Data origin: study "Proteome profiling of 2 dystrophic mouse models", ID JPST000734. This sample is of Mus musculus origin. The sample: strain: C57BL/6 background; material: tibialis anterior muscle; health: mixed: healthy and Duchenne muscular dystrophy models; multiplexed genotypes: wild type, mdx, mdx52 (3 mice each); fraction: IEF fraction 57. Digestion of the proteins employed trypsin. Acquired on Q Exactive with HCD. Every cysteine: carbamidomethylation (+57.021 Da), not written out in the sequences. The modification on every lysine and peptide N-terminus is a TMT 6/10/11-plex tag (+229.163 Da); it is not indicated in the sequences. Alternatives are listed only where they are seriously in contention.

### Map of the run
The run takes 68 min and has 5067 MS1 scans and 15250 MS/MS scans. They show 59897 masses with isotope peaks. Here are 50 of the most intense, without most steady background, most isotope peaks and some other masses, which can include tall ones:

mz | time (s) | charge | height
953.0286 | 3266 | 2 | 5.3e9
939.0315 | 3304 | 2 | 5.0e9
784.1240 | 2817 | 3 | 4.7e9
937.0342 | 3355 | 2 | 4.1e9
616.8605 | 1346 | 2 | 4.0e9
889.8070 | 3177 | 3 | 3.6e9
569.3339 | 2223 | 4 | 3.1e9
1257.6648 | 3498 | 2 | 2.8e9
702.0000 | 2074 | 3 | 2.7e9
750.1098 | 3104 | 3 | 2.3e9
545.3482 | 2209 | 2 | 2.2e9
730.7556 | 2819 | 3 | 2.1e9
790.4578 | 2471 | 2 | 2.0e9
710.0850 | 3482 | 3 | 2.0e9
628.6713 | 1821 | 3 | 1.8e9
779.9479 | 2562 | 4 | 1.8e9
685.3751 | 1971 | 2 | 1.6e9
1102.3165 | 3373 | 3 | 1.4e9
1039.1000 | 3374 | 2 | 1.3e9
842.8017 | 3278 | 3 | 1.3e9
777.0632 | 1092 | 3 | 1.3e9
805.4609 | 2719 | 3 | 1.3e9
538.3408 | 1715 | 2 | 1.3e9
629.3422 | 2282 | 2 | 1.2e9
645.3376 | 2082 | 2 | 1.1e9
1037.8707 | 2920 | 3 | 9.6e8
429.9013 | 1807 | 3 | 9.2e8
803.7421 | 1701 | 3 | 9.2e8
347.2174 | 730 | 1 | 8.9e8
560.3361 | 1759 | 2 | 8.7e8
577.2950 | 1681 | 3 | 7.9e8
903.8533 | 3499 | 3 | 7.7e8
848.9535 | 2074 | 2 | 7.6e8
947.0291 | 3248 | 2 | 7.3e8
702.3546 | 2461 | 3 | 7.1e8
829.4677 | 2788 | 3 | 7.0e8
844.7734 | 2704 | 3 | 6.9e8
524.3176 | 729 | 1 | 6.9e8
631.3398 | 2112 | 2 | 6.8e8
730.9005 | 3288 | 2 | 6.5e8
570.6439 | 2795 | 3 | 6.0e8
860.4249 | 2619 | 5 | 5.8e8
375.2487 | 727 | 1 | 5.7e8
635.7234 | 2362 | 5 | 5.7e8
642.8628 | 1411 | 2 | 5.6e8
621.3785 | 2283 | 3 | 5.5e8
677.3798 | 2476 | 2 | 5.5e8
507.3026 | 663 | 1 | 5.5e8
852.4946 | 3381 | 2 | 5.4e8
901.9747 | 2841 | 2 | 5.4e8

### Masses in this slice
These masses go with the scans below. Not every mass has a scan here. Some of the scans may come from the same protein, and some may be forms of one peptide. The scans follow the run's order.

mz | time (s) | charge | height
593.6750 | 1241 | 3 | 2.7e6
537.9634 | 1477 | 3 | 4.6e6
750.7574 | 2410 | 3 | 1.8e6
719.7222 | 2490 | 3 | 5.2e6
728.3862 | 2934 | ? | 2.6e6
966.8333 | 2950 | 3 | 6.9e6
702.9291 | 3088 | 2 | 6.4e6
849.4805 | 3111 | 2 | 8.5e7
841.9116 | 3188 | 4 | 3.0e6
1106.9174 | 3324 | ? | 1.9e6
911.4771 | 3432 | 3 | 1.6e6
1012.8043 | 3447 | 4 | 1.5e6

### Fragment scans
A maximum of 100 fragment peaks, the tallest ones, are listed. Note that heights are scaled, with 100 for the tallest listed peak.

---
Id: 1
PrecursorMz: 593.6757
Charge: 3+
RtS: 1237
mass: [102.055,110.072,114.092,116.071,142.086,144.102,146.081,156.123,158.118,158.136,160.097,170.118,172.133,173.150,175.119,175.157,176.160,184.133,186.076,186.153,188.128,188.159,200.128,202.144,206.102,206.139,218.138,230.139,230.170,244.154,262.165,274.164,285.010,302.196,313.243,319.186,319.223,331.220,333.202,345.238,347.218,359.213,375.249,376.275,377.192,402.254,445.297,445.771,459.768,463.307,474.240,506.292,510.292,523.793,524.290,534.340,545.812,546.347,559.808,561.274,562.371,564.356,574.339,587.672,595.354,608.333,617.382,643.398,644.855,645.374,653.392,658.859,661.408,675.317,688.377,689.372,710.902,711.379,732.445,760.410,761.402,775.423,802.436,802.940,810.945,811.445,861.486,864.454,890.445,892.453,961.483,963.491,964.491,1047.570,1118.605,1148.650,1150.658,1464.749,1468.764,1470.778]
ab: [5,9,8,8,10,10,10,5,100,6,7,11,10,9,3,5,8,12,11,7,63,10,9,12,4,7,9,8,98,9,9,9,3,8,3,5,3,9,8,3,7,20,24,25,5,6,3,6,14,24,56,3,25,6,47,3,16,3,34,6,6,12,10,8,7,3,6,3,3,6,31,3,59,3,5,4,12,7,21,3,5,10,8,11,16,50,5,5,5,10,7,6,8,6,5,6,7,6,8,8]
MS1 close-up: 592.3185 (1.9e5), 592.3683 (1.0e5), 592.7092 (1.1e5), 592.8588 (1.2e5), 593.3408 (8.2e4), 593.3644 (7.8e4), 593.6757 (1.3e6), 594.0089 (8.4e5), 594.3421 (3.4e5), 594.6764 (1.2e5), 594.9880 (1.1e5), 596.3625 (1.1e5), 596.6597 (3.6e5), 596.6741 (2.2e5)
Peak identities:
- 376.275: y1 +K
- 463.307: y2 +S
- 564.356: y3 +T
- 661.408: y4 +P
- 732.445: y5 +A
- 861.486: y6 +E
- 653.392: y8^2+ +SK
- 710.902: y9^2+ +D
- 359.213: b1 +E
- 474.240: b2 +D
- 561.274: b3 +S
- 459.768: b4^2+ +K
- 1047.570: b5 +E
- 524.290: b5^2+
- 1118.605: b6 +A
- 559.808: b6^2+
- 608.333: b7^2+ +P
- 658.859: b8^2+ +T
- 445.297: y2-18
- 546.347: y3-18
- 274.164: y3-17^2+
- 643.398: y4-18
- 331.220: a1
- 587.672: precursor-18^3+
- 574.339: int. SKE
- 645.374: int. SKEA
- 102.055: immonium E
- 230.170: cleaved tag
Proposed sequence: EDSKEAPTSK
Confidence: 99%
Could also be: nothing close

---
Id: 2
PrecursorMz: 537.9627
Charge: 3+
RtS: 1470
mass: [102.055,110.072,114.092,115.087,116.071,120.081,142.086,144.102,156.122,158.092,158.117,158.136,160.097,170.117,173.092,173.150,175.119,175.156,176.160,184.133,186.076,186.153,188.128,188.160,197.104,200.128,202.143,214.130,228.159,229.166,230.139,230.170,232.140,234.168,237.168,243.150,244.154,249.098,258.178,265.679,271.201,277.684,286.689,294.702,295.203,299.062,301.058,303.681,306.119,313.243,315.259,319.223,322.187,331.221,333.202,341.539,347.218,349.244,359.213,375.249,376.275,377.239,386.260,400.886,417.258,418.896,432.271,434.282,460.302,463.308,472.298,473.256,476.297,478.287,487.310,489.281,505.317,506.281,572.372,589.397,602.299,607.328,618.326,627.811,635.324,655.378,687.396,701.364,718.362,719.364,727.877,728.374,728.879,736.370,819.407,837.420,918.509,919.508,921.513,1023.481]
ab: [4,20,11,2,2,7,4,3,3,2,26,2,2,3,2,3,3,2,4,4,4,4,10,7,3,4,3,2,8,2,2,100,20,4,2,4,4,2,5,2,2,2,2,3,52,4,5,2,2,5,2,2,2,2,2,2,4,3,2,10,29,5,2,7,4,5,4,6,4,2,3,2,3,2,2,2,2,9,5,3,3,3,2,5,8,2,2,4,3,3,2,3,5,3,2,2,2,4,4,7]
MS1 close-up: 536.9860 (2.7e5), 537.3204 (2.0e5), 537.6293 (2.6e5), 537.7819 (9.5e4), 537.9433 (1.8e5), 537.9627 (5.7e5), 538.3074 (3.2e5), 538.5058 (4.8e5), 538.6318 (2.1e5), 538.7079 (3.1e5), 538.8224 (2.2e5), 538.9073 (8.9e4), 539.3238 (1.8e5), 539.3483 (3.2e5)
Peak identities: none made
Proposed sequence: no confident match

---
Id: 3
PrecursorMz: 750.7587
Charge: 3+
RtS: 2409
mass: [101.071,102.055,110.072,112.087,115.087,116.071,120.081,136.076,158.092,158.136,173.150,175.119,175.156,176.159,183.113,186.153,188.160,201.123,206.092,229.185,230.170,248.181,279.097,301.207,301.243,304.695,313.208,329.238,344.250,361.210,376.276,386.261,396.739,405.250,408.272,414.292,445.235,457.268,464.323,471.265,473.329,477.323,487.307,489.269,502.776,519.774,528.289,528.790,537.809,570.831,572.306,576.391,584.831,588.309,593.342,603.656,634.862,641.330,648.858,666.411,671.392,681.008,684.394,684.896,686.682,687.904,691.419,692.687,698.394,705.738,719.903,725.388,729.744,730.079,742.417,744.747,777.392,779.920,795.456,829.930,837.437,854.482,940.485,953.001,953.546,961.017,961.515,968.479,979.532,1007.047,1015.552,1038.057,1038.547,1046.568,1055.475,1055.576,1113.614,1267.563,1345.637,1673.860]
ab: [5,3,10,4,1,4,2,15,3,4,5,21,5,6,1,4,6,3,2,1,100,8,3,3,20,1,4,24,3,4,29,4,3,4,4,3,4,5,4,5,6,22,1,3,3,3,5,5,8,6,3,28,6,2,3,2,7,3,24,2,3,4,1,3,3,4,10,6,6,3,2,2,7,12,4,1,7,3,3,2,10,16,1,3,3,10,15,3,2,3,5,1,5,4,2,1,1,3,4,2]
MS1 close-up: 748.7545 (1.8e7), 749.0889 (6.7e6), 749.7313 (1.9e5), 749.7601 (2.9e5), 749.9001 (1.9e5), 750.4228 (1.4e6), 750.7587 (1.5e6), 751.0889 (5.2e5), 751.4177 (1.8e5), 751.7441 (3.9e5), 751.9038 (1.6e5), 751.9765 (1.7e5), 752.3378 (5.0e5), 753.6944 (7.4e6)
Peak identities:
- 376.276: y1 +K
- 477.323: y2 +T
- 576.391: y3 +V
- 691.419: y4 +N(deam)
- 854.482: y5 +Y
- 953.546: y6 +V
- 961.017: y14^2+
- 329.238: b1 +V
- 471.265: b6^2+
- 1055.576: b7 +N
- 528.289: b7^2+
- 584.831: b8^2+ +L
- 648.858: b9^2+ +Q
- 698.394: b10^2+ +V
- 779.920: b11^2+ +Y
- 1673.860: b12 +N(deam)
- 837.437: b12^2+
- 666.411: b4-17
- 795.456: b5-17
- 1038.547: b7-17
- 519.774: b7-17^2+
- 301.243: a1
- 744.747: precursor-17^3+
- 101.071: immonium Q
- 102.055: immonium E
- 112.087: immonium R-17
- 136.076: immonium Y
- 230.170: cleaved tag
- 528.790: b7^2+ isotope
- 961.515: y14^2+ isotope
Proposed sequence: VPTREENLQVYN(deam)VTK selected as M+1
Confidence: 90%
Could also be: nothing close

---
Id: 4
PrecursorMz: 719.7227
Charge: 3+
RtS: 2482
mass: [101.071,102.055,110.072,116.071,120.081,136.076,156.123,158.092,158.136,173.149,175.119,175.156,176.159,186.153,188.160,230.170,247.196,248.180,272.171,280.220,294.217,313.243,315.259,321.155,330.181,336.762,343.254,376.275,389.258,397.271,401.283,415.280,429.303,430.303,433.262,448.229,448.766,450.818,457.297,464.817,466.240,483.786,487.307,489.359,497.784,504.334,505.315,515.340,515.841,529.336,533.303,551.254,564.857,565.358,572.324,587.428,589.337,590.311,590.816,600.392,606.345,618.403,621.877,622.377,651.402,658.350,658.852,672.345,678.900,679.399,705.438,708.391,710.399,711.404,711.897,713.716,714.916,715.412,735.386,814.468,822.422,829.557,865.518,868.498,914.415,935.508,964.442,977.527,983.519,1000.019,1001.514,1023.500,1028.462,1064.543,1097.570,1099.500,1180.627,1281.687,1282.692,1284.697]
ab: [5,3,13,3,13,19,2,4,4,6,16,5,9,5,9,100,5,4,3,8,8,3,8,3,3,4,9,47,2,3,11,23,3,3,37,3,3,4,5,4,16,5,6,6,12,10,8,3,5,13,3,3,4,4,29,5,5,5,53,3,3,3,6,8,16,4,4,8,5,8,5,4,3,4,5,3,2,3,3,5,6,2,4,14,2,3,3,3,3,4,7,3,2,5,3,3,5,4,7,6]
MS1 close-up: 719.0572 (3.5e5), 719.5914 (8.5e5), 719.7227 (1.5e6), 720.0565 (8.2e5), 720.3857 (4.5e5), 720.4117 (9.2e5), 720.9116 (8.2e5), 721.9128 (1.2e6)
Peak identities:
- 376.275: y1 +K
- 504.334: y2 +Q
- 651.402: y3 +F
- 814.468: y4 +Y
- 977.527: y5 +Y
- 587.428: b1 +K
- 294.217: b1^2+
- 865.518: b3 +YD
- 433.262: b3^2+
- 497.784: b4^2+ +E
- 533.303: b5^2+ +A
- 1180.627: b6 +D
- 590.816: b6^2+
- 672.345: b7^2+ +Y
- 487.307: y2-17
- 713.716: precursor-18^3+
- 101.071: immonium Q
- 102.055: immonium E
- 120.081: immonium F
- 136.076: immonium Y
- 230.170: cleaved tag
Proposed sequence: KYDEADYYFQK
Confidence: 99%
Could also be: nothing close
Probable second peptide in the scan: LNDYSIEK (2+), giving b2 457.297, y2 505.315, b3 572.324, y3 618.403, y4 705.438, b4 735.386, b5 822.422, y5 868.498, b6 935.508, y6 983.519, b7 1064.543, y7 1097.570

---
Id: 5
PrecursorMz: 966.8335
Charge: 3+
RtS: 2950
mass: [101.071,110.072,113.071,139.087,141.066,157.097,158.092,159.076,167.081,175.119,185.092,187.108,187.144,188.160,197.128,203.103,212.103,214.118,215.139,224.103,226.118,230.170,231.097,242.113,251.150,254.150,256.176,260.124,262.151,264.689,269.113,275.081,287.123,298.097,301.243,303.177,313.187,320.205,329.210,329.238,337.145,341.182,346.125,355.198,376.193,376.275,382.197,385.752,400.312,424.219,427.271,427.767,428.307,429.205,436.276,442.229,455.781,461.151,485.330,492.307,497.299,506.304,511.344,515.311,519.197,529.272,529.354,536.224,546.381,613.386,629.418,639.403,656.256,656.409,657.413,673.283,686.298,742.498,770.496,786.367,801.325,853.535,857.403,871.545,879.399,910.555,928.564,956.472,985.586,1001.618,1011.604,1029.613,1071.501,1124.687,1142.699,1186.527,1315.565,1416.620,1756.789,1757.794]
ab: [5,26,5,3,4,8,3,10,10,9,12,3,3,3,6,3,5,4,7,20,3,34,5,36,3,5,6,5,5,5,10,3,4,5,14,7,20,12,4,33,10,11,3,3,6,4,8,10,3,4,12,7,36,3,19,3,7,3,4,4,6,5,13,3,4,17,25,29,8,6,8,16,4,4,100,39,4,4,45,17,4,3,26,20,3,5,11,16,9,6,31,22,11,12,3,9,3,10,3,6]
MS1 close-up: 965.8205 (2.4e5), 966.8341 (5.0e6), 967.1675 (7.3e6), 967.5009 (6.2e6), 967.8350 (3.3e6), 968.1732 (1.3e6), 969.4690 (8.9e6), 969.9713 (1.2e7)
Peak identities:
- 175.119: y1 +R
- 262.151: y2 +S
- 376.193: y3 +N
- 536.224: y4 +C
- 673.283: y5 +H
- 337.145: y5^2+
- 786.367: y6 +L
- 857.403: y7 +A
- 429.205: y7^2+
- 956.472: y8 +V
- 1071.501: y9 +D
- 1186.527: y10 +D
- 1315.565: y11 +E
- 1416.620: y12 +T
- 1756.789: y16
- 329.238: b1 +V
- 428.307: b2 +V
- 529.354: b3 +T
- 657.413: b4 +Q
- 770.496: b5 +L
- 871.545: b6 +T
- 928.564: b7 +G
- 1029.613: b8 +T
- 1142.699: b9 +L
- 158.092: y1-17
- 519.197: y4-17
- 656.256: y5-17
- 511.344: b3-18
- 639.403: b4-18
- 853.535: b6-18
- 910.555: b7-18
- 1011.604: b8-18
- 1124.687: b9-18
- 301.243: a1
- 400.312: a2
- 629.418: a4
- 742.498: a5
- 1001.618: a8
- 141.066: int. TG-18
- 157.097: int. GV
- 159.076: int. TG
- 167.081: int. PS-18
- 185.092: int. PS
- 187.144: int. LT-28
- 197.128: int. LT-18
- 203.103: int. TE-28
- 215.139: int. LT
- 224.103: int. PSG-18
- 231.097: int. TE
- 242.113: int. PSG
- 251.150: int. LH
- 260.124: int. TGT
- 275.081: int. CN
- 298.097: int. HC
- 341.182: int. PSGV
- 346.125: int. TED
- 355.198: int. LPSG
- 442.229: int. PSGVT
- 461.151: int. TEDD
- 101.071: immonium Q
- 110.072: immonium H
- 230.170: cleaved tag
- 1757.794: y16 isotope
Proposed sequence: VVTQLTGTLPSGVTEDDVALHCNSR
Confidence: 99%
Could also be: nothing close

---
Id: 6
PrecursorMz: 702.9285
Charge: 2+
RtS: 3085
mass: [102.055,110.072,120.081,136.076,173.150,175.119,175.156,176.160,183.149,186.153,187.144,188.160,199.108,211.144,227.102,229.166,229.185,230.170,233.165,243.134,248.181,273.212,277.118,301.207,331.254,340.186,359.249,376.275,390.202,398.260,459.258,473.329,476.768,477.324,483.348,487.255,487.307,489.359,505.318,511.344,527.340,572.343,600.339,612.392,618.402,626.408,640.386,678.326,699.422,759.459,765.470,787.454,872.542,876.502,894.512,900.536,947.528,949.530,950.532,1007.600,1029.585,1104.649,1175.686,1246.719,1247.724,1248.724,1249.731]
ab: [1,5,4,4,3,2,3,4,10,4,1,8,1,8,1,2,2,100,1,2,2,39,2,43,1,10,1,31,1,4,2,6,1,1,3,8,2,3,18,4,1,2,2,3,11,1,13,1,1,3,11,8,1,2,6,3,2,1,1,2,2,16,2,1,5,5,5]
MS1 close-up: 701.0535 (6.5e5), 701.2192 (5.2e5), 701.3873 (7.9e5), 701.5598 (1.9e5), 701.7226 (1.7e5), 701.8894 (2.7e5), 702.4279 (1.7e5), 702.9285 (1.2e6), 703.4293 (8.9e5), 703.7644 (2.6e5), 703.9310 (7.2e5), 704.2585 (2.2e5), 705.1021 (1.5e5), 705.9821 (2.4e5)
Peak identities:
- 376.275: y1 +K
- 505.318: y2 +E
- 618.402: y3 +I
- 765.470: y4 +F
- 894.512: y5 +E
- 1007.600: y6 +L
- 1104.649: y7 +P
- 301.207: b1 +A
- 398.260: b2 +P
- 511.344: b3 +L
- 640.386: b4 +E
- 787.454: b5 +F
- 900.536: b6 +I
- 1029.585: b7 +E
- 359.249: y1-17
- 487.307: y2-18
- 876.502: y5-18
- 273.212: a1
- 483.348: a3
- 612.392: a4
- 759.459: a5
- 872.542: a6
- 183.149: int. PL-28
- 211.144: int. PL
- 243.134: int. LE
- 277.118: int. EF
- 340.186: int. PLE
- 390.202: int. LEF
- 487.255: int. PLEF
- 600.339: int. PLEFI
- 102.055: immonium E
- 120.081: immonium F
- 230.170: cleaved tag
Proposed sequence: APLEFIEK
Confidence: 99%
Could also be: nothing close

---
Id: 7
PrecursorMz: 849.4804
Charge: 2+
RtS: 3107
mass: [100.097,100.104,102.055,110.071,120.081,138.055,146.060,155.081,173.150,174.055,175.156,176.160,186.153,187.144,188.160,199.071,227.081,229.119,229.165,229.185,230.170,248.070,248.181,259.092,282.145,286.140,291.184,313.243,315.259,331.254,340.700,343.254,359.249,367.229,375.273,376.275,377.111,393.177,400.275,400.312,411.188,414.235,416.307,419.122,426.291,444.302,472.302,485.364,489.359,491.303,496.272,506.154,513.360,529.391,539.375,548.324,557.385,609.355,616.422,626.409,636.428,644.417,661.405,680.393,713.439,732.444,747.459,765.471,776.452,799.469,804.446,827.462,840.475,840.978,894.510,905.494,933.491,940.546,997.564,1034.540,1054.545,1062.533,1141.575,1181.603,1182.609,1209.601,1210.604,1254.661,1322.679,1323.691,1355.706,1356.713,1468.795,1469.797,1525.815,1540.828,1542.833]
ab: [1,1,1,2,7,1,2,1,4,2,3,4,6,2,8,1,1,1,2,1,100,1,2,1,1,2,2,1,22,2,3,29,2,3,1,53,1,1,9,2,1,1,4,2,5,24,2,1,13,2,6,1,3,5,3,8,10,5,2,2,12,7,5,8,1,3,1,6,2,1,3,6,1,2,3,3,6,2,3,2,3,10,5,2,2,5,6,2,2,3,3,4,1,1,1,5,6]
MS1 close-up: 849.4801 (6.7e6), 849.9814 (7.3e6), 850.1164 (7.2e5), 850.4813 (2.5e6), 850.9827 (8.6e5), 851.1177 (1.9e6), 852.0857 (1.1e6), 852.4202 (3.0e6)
Peak identities:
- 376.275: y1 +K
- 489.359: y2 +I
- 636.428: y3 +F
- 765.471: y4 +E
- 894.510: y5 +E
- 1054.545: y6 +C
- 1141.575: y7 +S
- 1254.661: y8 +L
- 1355.706: y9 +T
- 343.254: b1 +L
- 444.302: b2 +T
- 557.385: b3 +L
- 644.417: b4 +S
- 804.446: b5 +C
- 933.491: b6 +E
- 1062.533: b7 +E
- 1209.601: b8 +F
- 1322.679: b9 +I
- 359.249: y1-17
- 747.459: y4-18
- 426.291: b2-18
- 539.375: b3-18
- 626.409: b4-18
- 315.259: a1
- 416.307: a2
- 529.391: a3
- 616.422: a4
- 776.452: a5
- 905.494: a6
- 1034.540: a7
- 1181.603: a8
- 840.475: precursor-18^2+
- 248.070: int. SC
- 259.092: int. EE
- 377.111: int. SCE
- 419.122: int. CEE
- 506.154: int. SCEE
- 102.055: immonium E
- 120.081: immonium F
- 230.170: cleaved tag
- 840.978: precursor-18^2+ isotope
- 1182.609: a8 isotope
- 1210.604: b8 isotope
- 1323.691: b9 isotope
- 1356.713: y9 isotope
Proposed sequence: LTLSCEEFIK
Confidence: 99%
Could also be: nothing close

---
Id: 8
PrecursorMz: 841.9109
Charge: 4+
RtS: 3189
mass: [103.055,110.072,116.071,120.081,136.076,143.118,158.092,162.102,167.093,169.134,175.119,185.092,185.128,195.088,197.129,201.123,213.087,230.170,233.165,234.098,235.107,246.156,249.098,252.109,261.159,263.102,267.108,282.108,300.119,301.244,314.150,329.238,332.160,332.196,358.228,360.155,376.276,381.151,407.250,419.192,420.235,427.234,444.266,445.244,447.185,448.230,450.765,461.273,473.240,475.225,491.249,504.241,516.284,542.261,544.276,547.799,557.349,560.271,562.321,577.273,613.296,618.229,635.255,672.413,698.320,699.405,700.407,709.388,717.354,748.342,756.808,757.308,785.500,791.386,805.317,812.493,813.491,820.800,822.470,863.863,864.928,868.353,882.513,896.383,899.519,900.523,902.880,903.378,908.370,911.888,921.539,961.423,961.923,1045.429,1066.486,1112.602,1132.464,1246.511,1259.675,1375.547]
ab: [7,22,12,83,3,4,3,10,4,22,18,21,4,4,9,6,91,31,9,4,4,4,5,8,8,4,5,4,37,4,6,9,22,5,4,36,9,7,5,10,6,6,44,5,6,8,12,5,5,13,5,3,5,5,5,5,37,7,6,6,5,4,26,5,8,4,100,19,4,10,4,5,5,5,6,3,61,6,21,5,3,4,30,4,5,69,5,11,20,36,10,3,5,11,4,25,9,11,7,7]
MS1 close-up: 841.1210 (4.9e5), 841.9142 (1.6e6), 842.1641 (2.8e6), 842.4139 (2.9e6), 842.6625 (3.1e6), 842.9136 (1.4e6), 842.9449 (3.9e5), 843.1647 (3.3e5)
Peak identities:
- 175.119: y1 +R
- 475.225: y4 +GNE
- 635.255: y5 +C
- 748.342: y6 +I
- 908.370: y7 +C
- 1045.429: y8 +H
- 1132.464: y9 +S
- 1246.511: y10 +N
- 1375.547: y11 +E
- 756.808: y12^2+ +H
- 911.888: y16^2+
- 961.423: y17^2+ +V
- 329.238: b1 +V
- 444.266: b2 +D
- 557.349: b3 +L
- 700.407: b4 +E(me)
- 813.491: b5 +I
- 900.523: b6 +S
- 1112.602: b8 +PD
- 1259.675: b9 +F
- 158.092: y1-17
- 618.229: y5-17
- 805.317: y14-17^2+
- 902.880: y16-18^2+
- 903.378: y16-17^2+
- 882.513: b6-18
- 301.244: a1
- 672.413: a4
- 785.500: a5
- 167.093: int. GH-28
- 169.134: int. VP-28
- 185.092: int. SP
- 185.128: int. LA
- 195.088: int. GH
- 197.129: int. VP
- 201.123: int. IS
- 213.087: int. PD
- 233.165: int. FL-28
- 235.107: int. DF-28
- 249.098: int. HE-18
- 252.109: int. GGH
- 261.159: int. FL
- 263.102: int. DF
- 267.108: int. HE
- 282.108: int. SPD-18
- 300.119: int. SPD
- 332.196: int. FLA
- 360.155: int. PDF
- 381.151: int. HEN
- 447.185: int. SPDF
- 448.230: int. PVGGH
- 473.240: int. PDFL
- 544.276: int. PDFLA
- 577.273: int. PVGGHE
- 110.072: immonium H
- 120.081: immonium F
- 230.170: cleaved tag
- 757.308: y12^2+ isotope
- 961.923: y17^2+ isotope
Proposed sequence: VDLE(me)ISPDFLAVPVGGHENSHCICGNER
Confidence: 90%
Could also be: nothing close

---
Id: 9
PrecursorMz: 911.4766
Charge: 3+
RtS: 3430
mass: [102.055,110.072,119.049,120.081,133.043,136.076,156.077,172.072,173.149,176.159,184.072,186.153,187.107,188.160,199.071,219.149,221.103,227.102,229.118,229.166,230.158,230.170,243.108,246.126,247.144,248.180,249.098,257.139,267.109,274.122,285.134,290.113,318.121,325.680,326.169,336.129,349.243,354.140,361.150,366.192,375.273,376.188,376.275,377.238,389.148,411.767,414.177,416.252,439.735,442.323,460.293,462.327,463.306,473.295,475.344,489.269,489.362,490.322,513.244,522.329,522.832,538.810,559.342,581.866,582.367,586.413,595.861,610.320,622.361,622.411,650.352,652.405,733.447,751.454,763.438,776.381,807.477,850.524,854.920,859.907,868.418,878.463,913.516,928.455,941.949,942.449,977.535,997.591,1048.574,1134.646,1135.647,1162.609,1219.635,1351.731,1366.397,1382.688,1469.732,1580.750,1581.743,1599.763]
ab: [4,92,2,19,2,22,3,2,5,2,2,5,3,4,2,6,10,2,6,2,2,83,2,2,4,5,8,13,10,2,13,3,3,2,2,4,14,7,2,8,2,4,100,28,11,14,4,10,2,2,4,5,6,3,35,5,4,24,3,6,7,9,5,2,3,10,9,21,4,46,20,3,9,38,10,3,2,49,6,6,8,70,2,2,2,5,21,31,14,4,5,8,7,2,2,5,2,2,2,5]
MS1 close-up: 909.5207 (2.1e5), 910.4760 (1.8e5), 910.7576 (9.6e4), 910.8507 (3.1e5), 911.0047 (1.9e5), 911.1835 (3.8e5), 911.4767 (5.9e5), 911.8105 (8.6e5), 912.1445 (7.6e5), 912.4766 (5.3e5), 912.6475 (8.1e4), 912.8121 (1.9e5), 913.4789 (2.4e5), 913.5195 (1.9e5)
Peak identities:
- 376.275: y1 +K
- 475.344: y2 +V
- 622.411: y3 +F
- 751.454: y4 +E
- 850.524: y5 +V
- 997.591: y6 +F
- 1134.646: y7 +H
- 377.238: b1 +F
- 490.322: b2 +I
- 650.352: b3 +C
- 763.438: b4 +L
- 878.463: b5 +D
- 977.535: b6 +V
- 1048.574: b7 +A
- 1162.609: b8 +N
- 1219.635: b9 +G
- 1382.688: b10 +Y
- 1469.732: b11 +S
- 868.418: b13^2+ +EH
- 941.949: b14^2+ +F
- 733.447: y4-18
- 1580.750: b12-18
- 1581.743: b12-17
- 859.907: b13-17^2+
- 349.243: a1
- 462.327: a2
- 622.361: a3
- 172.072: int. NG
- 219.149: int. FV-28
- 229.118: int. LD
- 243.108: int. ANG
- 246.126: int. IC-28
- 247.144: int. FV
- 249.098: int. EH-18
- 257.139: int. HF-28
- 267.109: int. EH
- 274.122: int. IC
- 285.134: int. HF
- 336.129: int. SEH-18
- 354.140: int. SEH
- 376.188: int. FVE
- 389.148: int. CLD
- 414.177: int. EHF
- 513.244: int. EHFV
- 102.055: immonium E
- 110.072: immonium H
- 120.081: immonium F
- 133.043: immonium C(cam)
- 136.076: immonium Y
- 230.170: cleaved tag
- 942.449: b14^2+ isotope
- 1135.647: y7 isotope
Proposed sequence: FICLDVANGYSEHFVEFVK
Confidence: 99%
Could also be: nothing close

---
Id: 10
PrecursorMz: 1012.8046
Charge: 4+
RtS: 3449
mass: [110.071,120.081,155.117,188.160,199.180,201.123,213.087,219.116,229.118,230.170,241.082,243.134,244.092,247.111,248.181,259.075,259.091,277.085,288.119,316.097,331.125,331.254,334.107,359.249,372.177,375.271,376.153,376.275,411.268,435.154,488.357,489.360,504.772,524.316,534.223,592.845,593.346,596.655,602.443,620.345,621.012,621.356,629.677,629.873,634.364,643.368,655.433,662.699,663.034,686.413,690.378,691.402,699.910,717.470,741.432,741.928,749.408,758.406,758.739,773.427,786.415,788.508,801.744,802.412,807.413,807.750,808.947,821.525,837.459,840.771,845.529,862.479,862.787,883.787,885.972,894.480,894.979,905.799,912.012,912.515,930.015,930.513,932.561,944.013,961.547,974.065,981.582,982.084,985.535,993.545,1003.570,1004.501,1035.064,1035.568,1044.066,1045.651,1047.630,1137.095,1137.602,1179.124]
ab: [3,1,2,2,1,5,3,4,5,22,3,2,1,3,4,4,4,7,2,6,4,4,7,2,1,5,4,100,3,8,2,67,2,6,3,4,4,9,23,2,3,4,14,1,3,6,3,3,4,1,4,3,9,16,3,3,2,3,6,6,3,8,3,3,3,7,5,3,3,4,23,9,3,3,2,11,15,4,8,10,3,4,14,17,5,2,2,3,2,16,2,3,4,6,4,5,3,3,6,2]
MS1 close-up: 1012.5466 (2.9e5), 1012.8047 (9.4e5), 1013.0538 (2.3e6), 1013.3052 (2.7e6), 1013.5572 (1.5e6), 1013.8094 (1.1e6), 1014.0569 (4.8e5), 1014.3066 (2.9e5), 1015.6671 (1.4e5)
Peak identities:
- 376.275: y1 +K
- 489.360: y2 +I
- 602.443: y3 +I
- 717.470: y4 +D
- 788.508: y5 +A
- 845.529: y6 +G
- 932.561: y7 +S
- 1045.651: y8 +L
- 821.525: b3 +SKF
- 411.268: b3^2+
- 1047.630: b5 +PE
- 524.316: b5^2+
- 592.845: b6^2+ +H
- 643.368: b7^2+ +T
- 699.910: b8^2+ +I
- 773.427: b9^2+ +M(ox)
- 808.947: b10^2+ +A
- 837.459: b11^2+ +G
- 894.480: b12^2+ +N
- 596.655: b12^3+
- 944.013: b13^2+ +V
- 629.677: b13^3+
- 993.545: b14^2+ +V
- 662.699: b14^3+
- 1044.066: b15^2+ +T
- 1137.095: b17^2+ +GE
- 758.406: b17^3+
- 807.413: b18^3+ +M(ox)
- 359.249: y1-17
- 634.364: b7-18^2+
- 691.402: b8-17^2+
- 885.972: b12-17^2+
- 1035.064: b15-18^2+
- 201.123: int. VT
- 219.116: int. M(ox)V-28
- 229.118: int. VE
- 241.082: int. EE-18
- 243.134: int. EL
- 244.092: int. GAD
- 247.111: int. M(ox)V
- 259.075: int. EM(ox)-18
- 259.091: int. EE
- 277.085: int. EM(ox)
- 288.119: int. TGE
- 316.097: int. GEM(ox)-18
- 331.125: int. SGAD
- 334.107: int. GEM(ox)
- 372.177: int. EEL
- 376.153: int. EM(ox)V
- 435.154: int. TGEM(ox)
- 110.071: immonium H
- 120.081: immonium F
- 230.170: cleaved tag
- 593.346: b6^2+ isotope
- 663.034: b14^3+ isotope
- 758.739: b17^3+ isotope
- 807.750: b18^3+ isotope
- 894.979: b12^2+ isotope
- 1035.568: b15-18^2+ isotope
- 1137.602: b17^2+ isotope
Proposed sequence: SKFPEHTIM(ox)AGNVVTGEM(ox)VEELILSGADIIK
Confidence: 99%
Could also be: nothing close

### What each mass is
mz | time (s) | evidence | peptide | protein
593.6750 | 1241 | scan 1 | EDSKEAPTSK | Trdn
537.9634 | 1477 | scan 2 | unlabelled | -
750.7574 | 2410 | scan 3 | VPTREENLQVYN(deam)VTK selected as M+1 | Trdn
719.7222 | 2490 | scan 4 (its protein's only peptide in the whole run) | KYDEADYYFQK | Ifit2 (rests on one peptide)
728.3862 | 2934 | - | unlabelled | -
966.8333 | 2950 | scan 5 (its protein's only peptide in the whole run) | VVTQLTGTLPSGVTEDDVALHCNSR | Bcas3 (rests on one peptide)
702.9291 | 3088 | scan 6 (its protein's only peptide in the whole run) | APLEFIEK | Cyp39a1 (rests on one peptide)
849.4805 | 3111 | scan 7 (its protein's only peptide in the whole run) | LTLSCEEFIK | Ethe1 (rests on one peptide)
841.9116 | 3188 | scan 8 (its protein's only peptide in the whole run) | VDLE(me)ISPDFLAVPVGGHENSHCICGNER | Pzp (rests on one peptide)
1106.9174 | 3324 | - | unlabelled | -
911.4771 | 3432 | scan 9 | FICLDVANGYSEHFVEFVK | Gmpr
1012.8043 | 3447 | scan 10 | SKFPEHTIM(ox)AGNVVTGEM(ox)VEELILSGADIIK | Gmpr

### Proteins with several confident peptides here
- Scans 1 and 3: 2 peptides of Triadin (Trdn, E9Q9K5). These scans cover residues 573-587 and 609-618 of its 693 residues.
- Scans 9 and 10: 2 peptides of GMP reductase 1 (Gmpr, Q9DCZ1). These scans cover residues 125-143 and 147-177 of its 345 residues.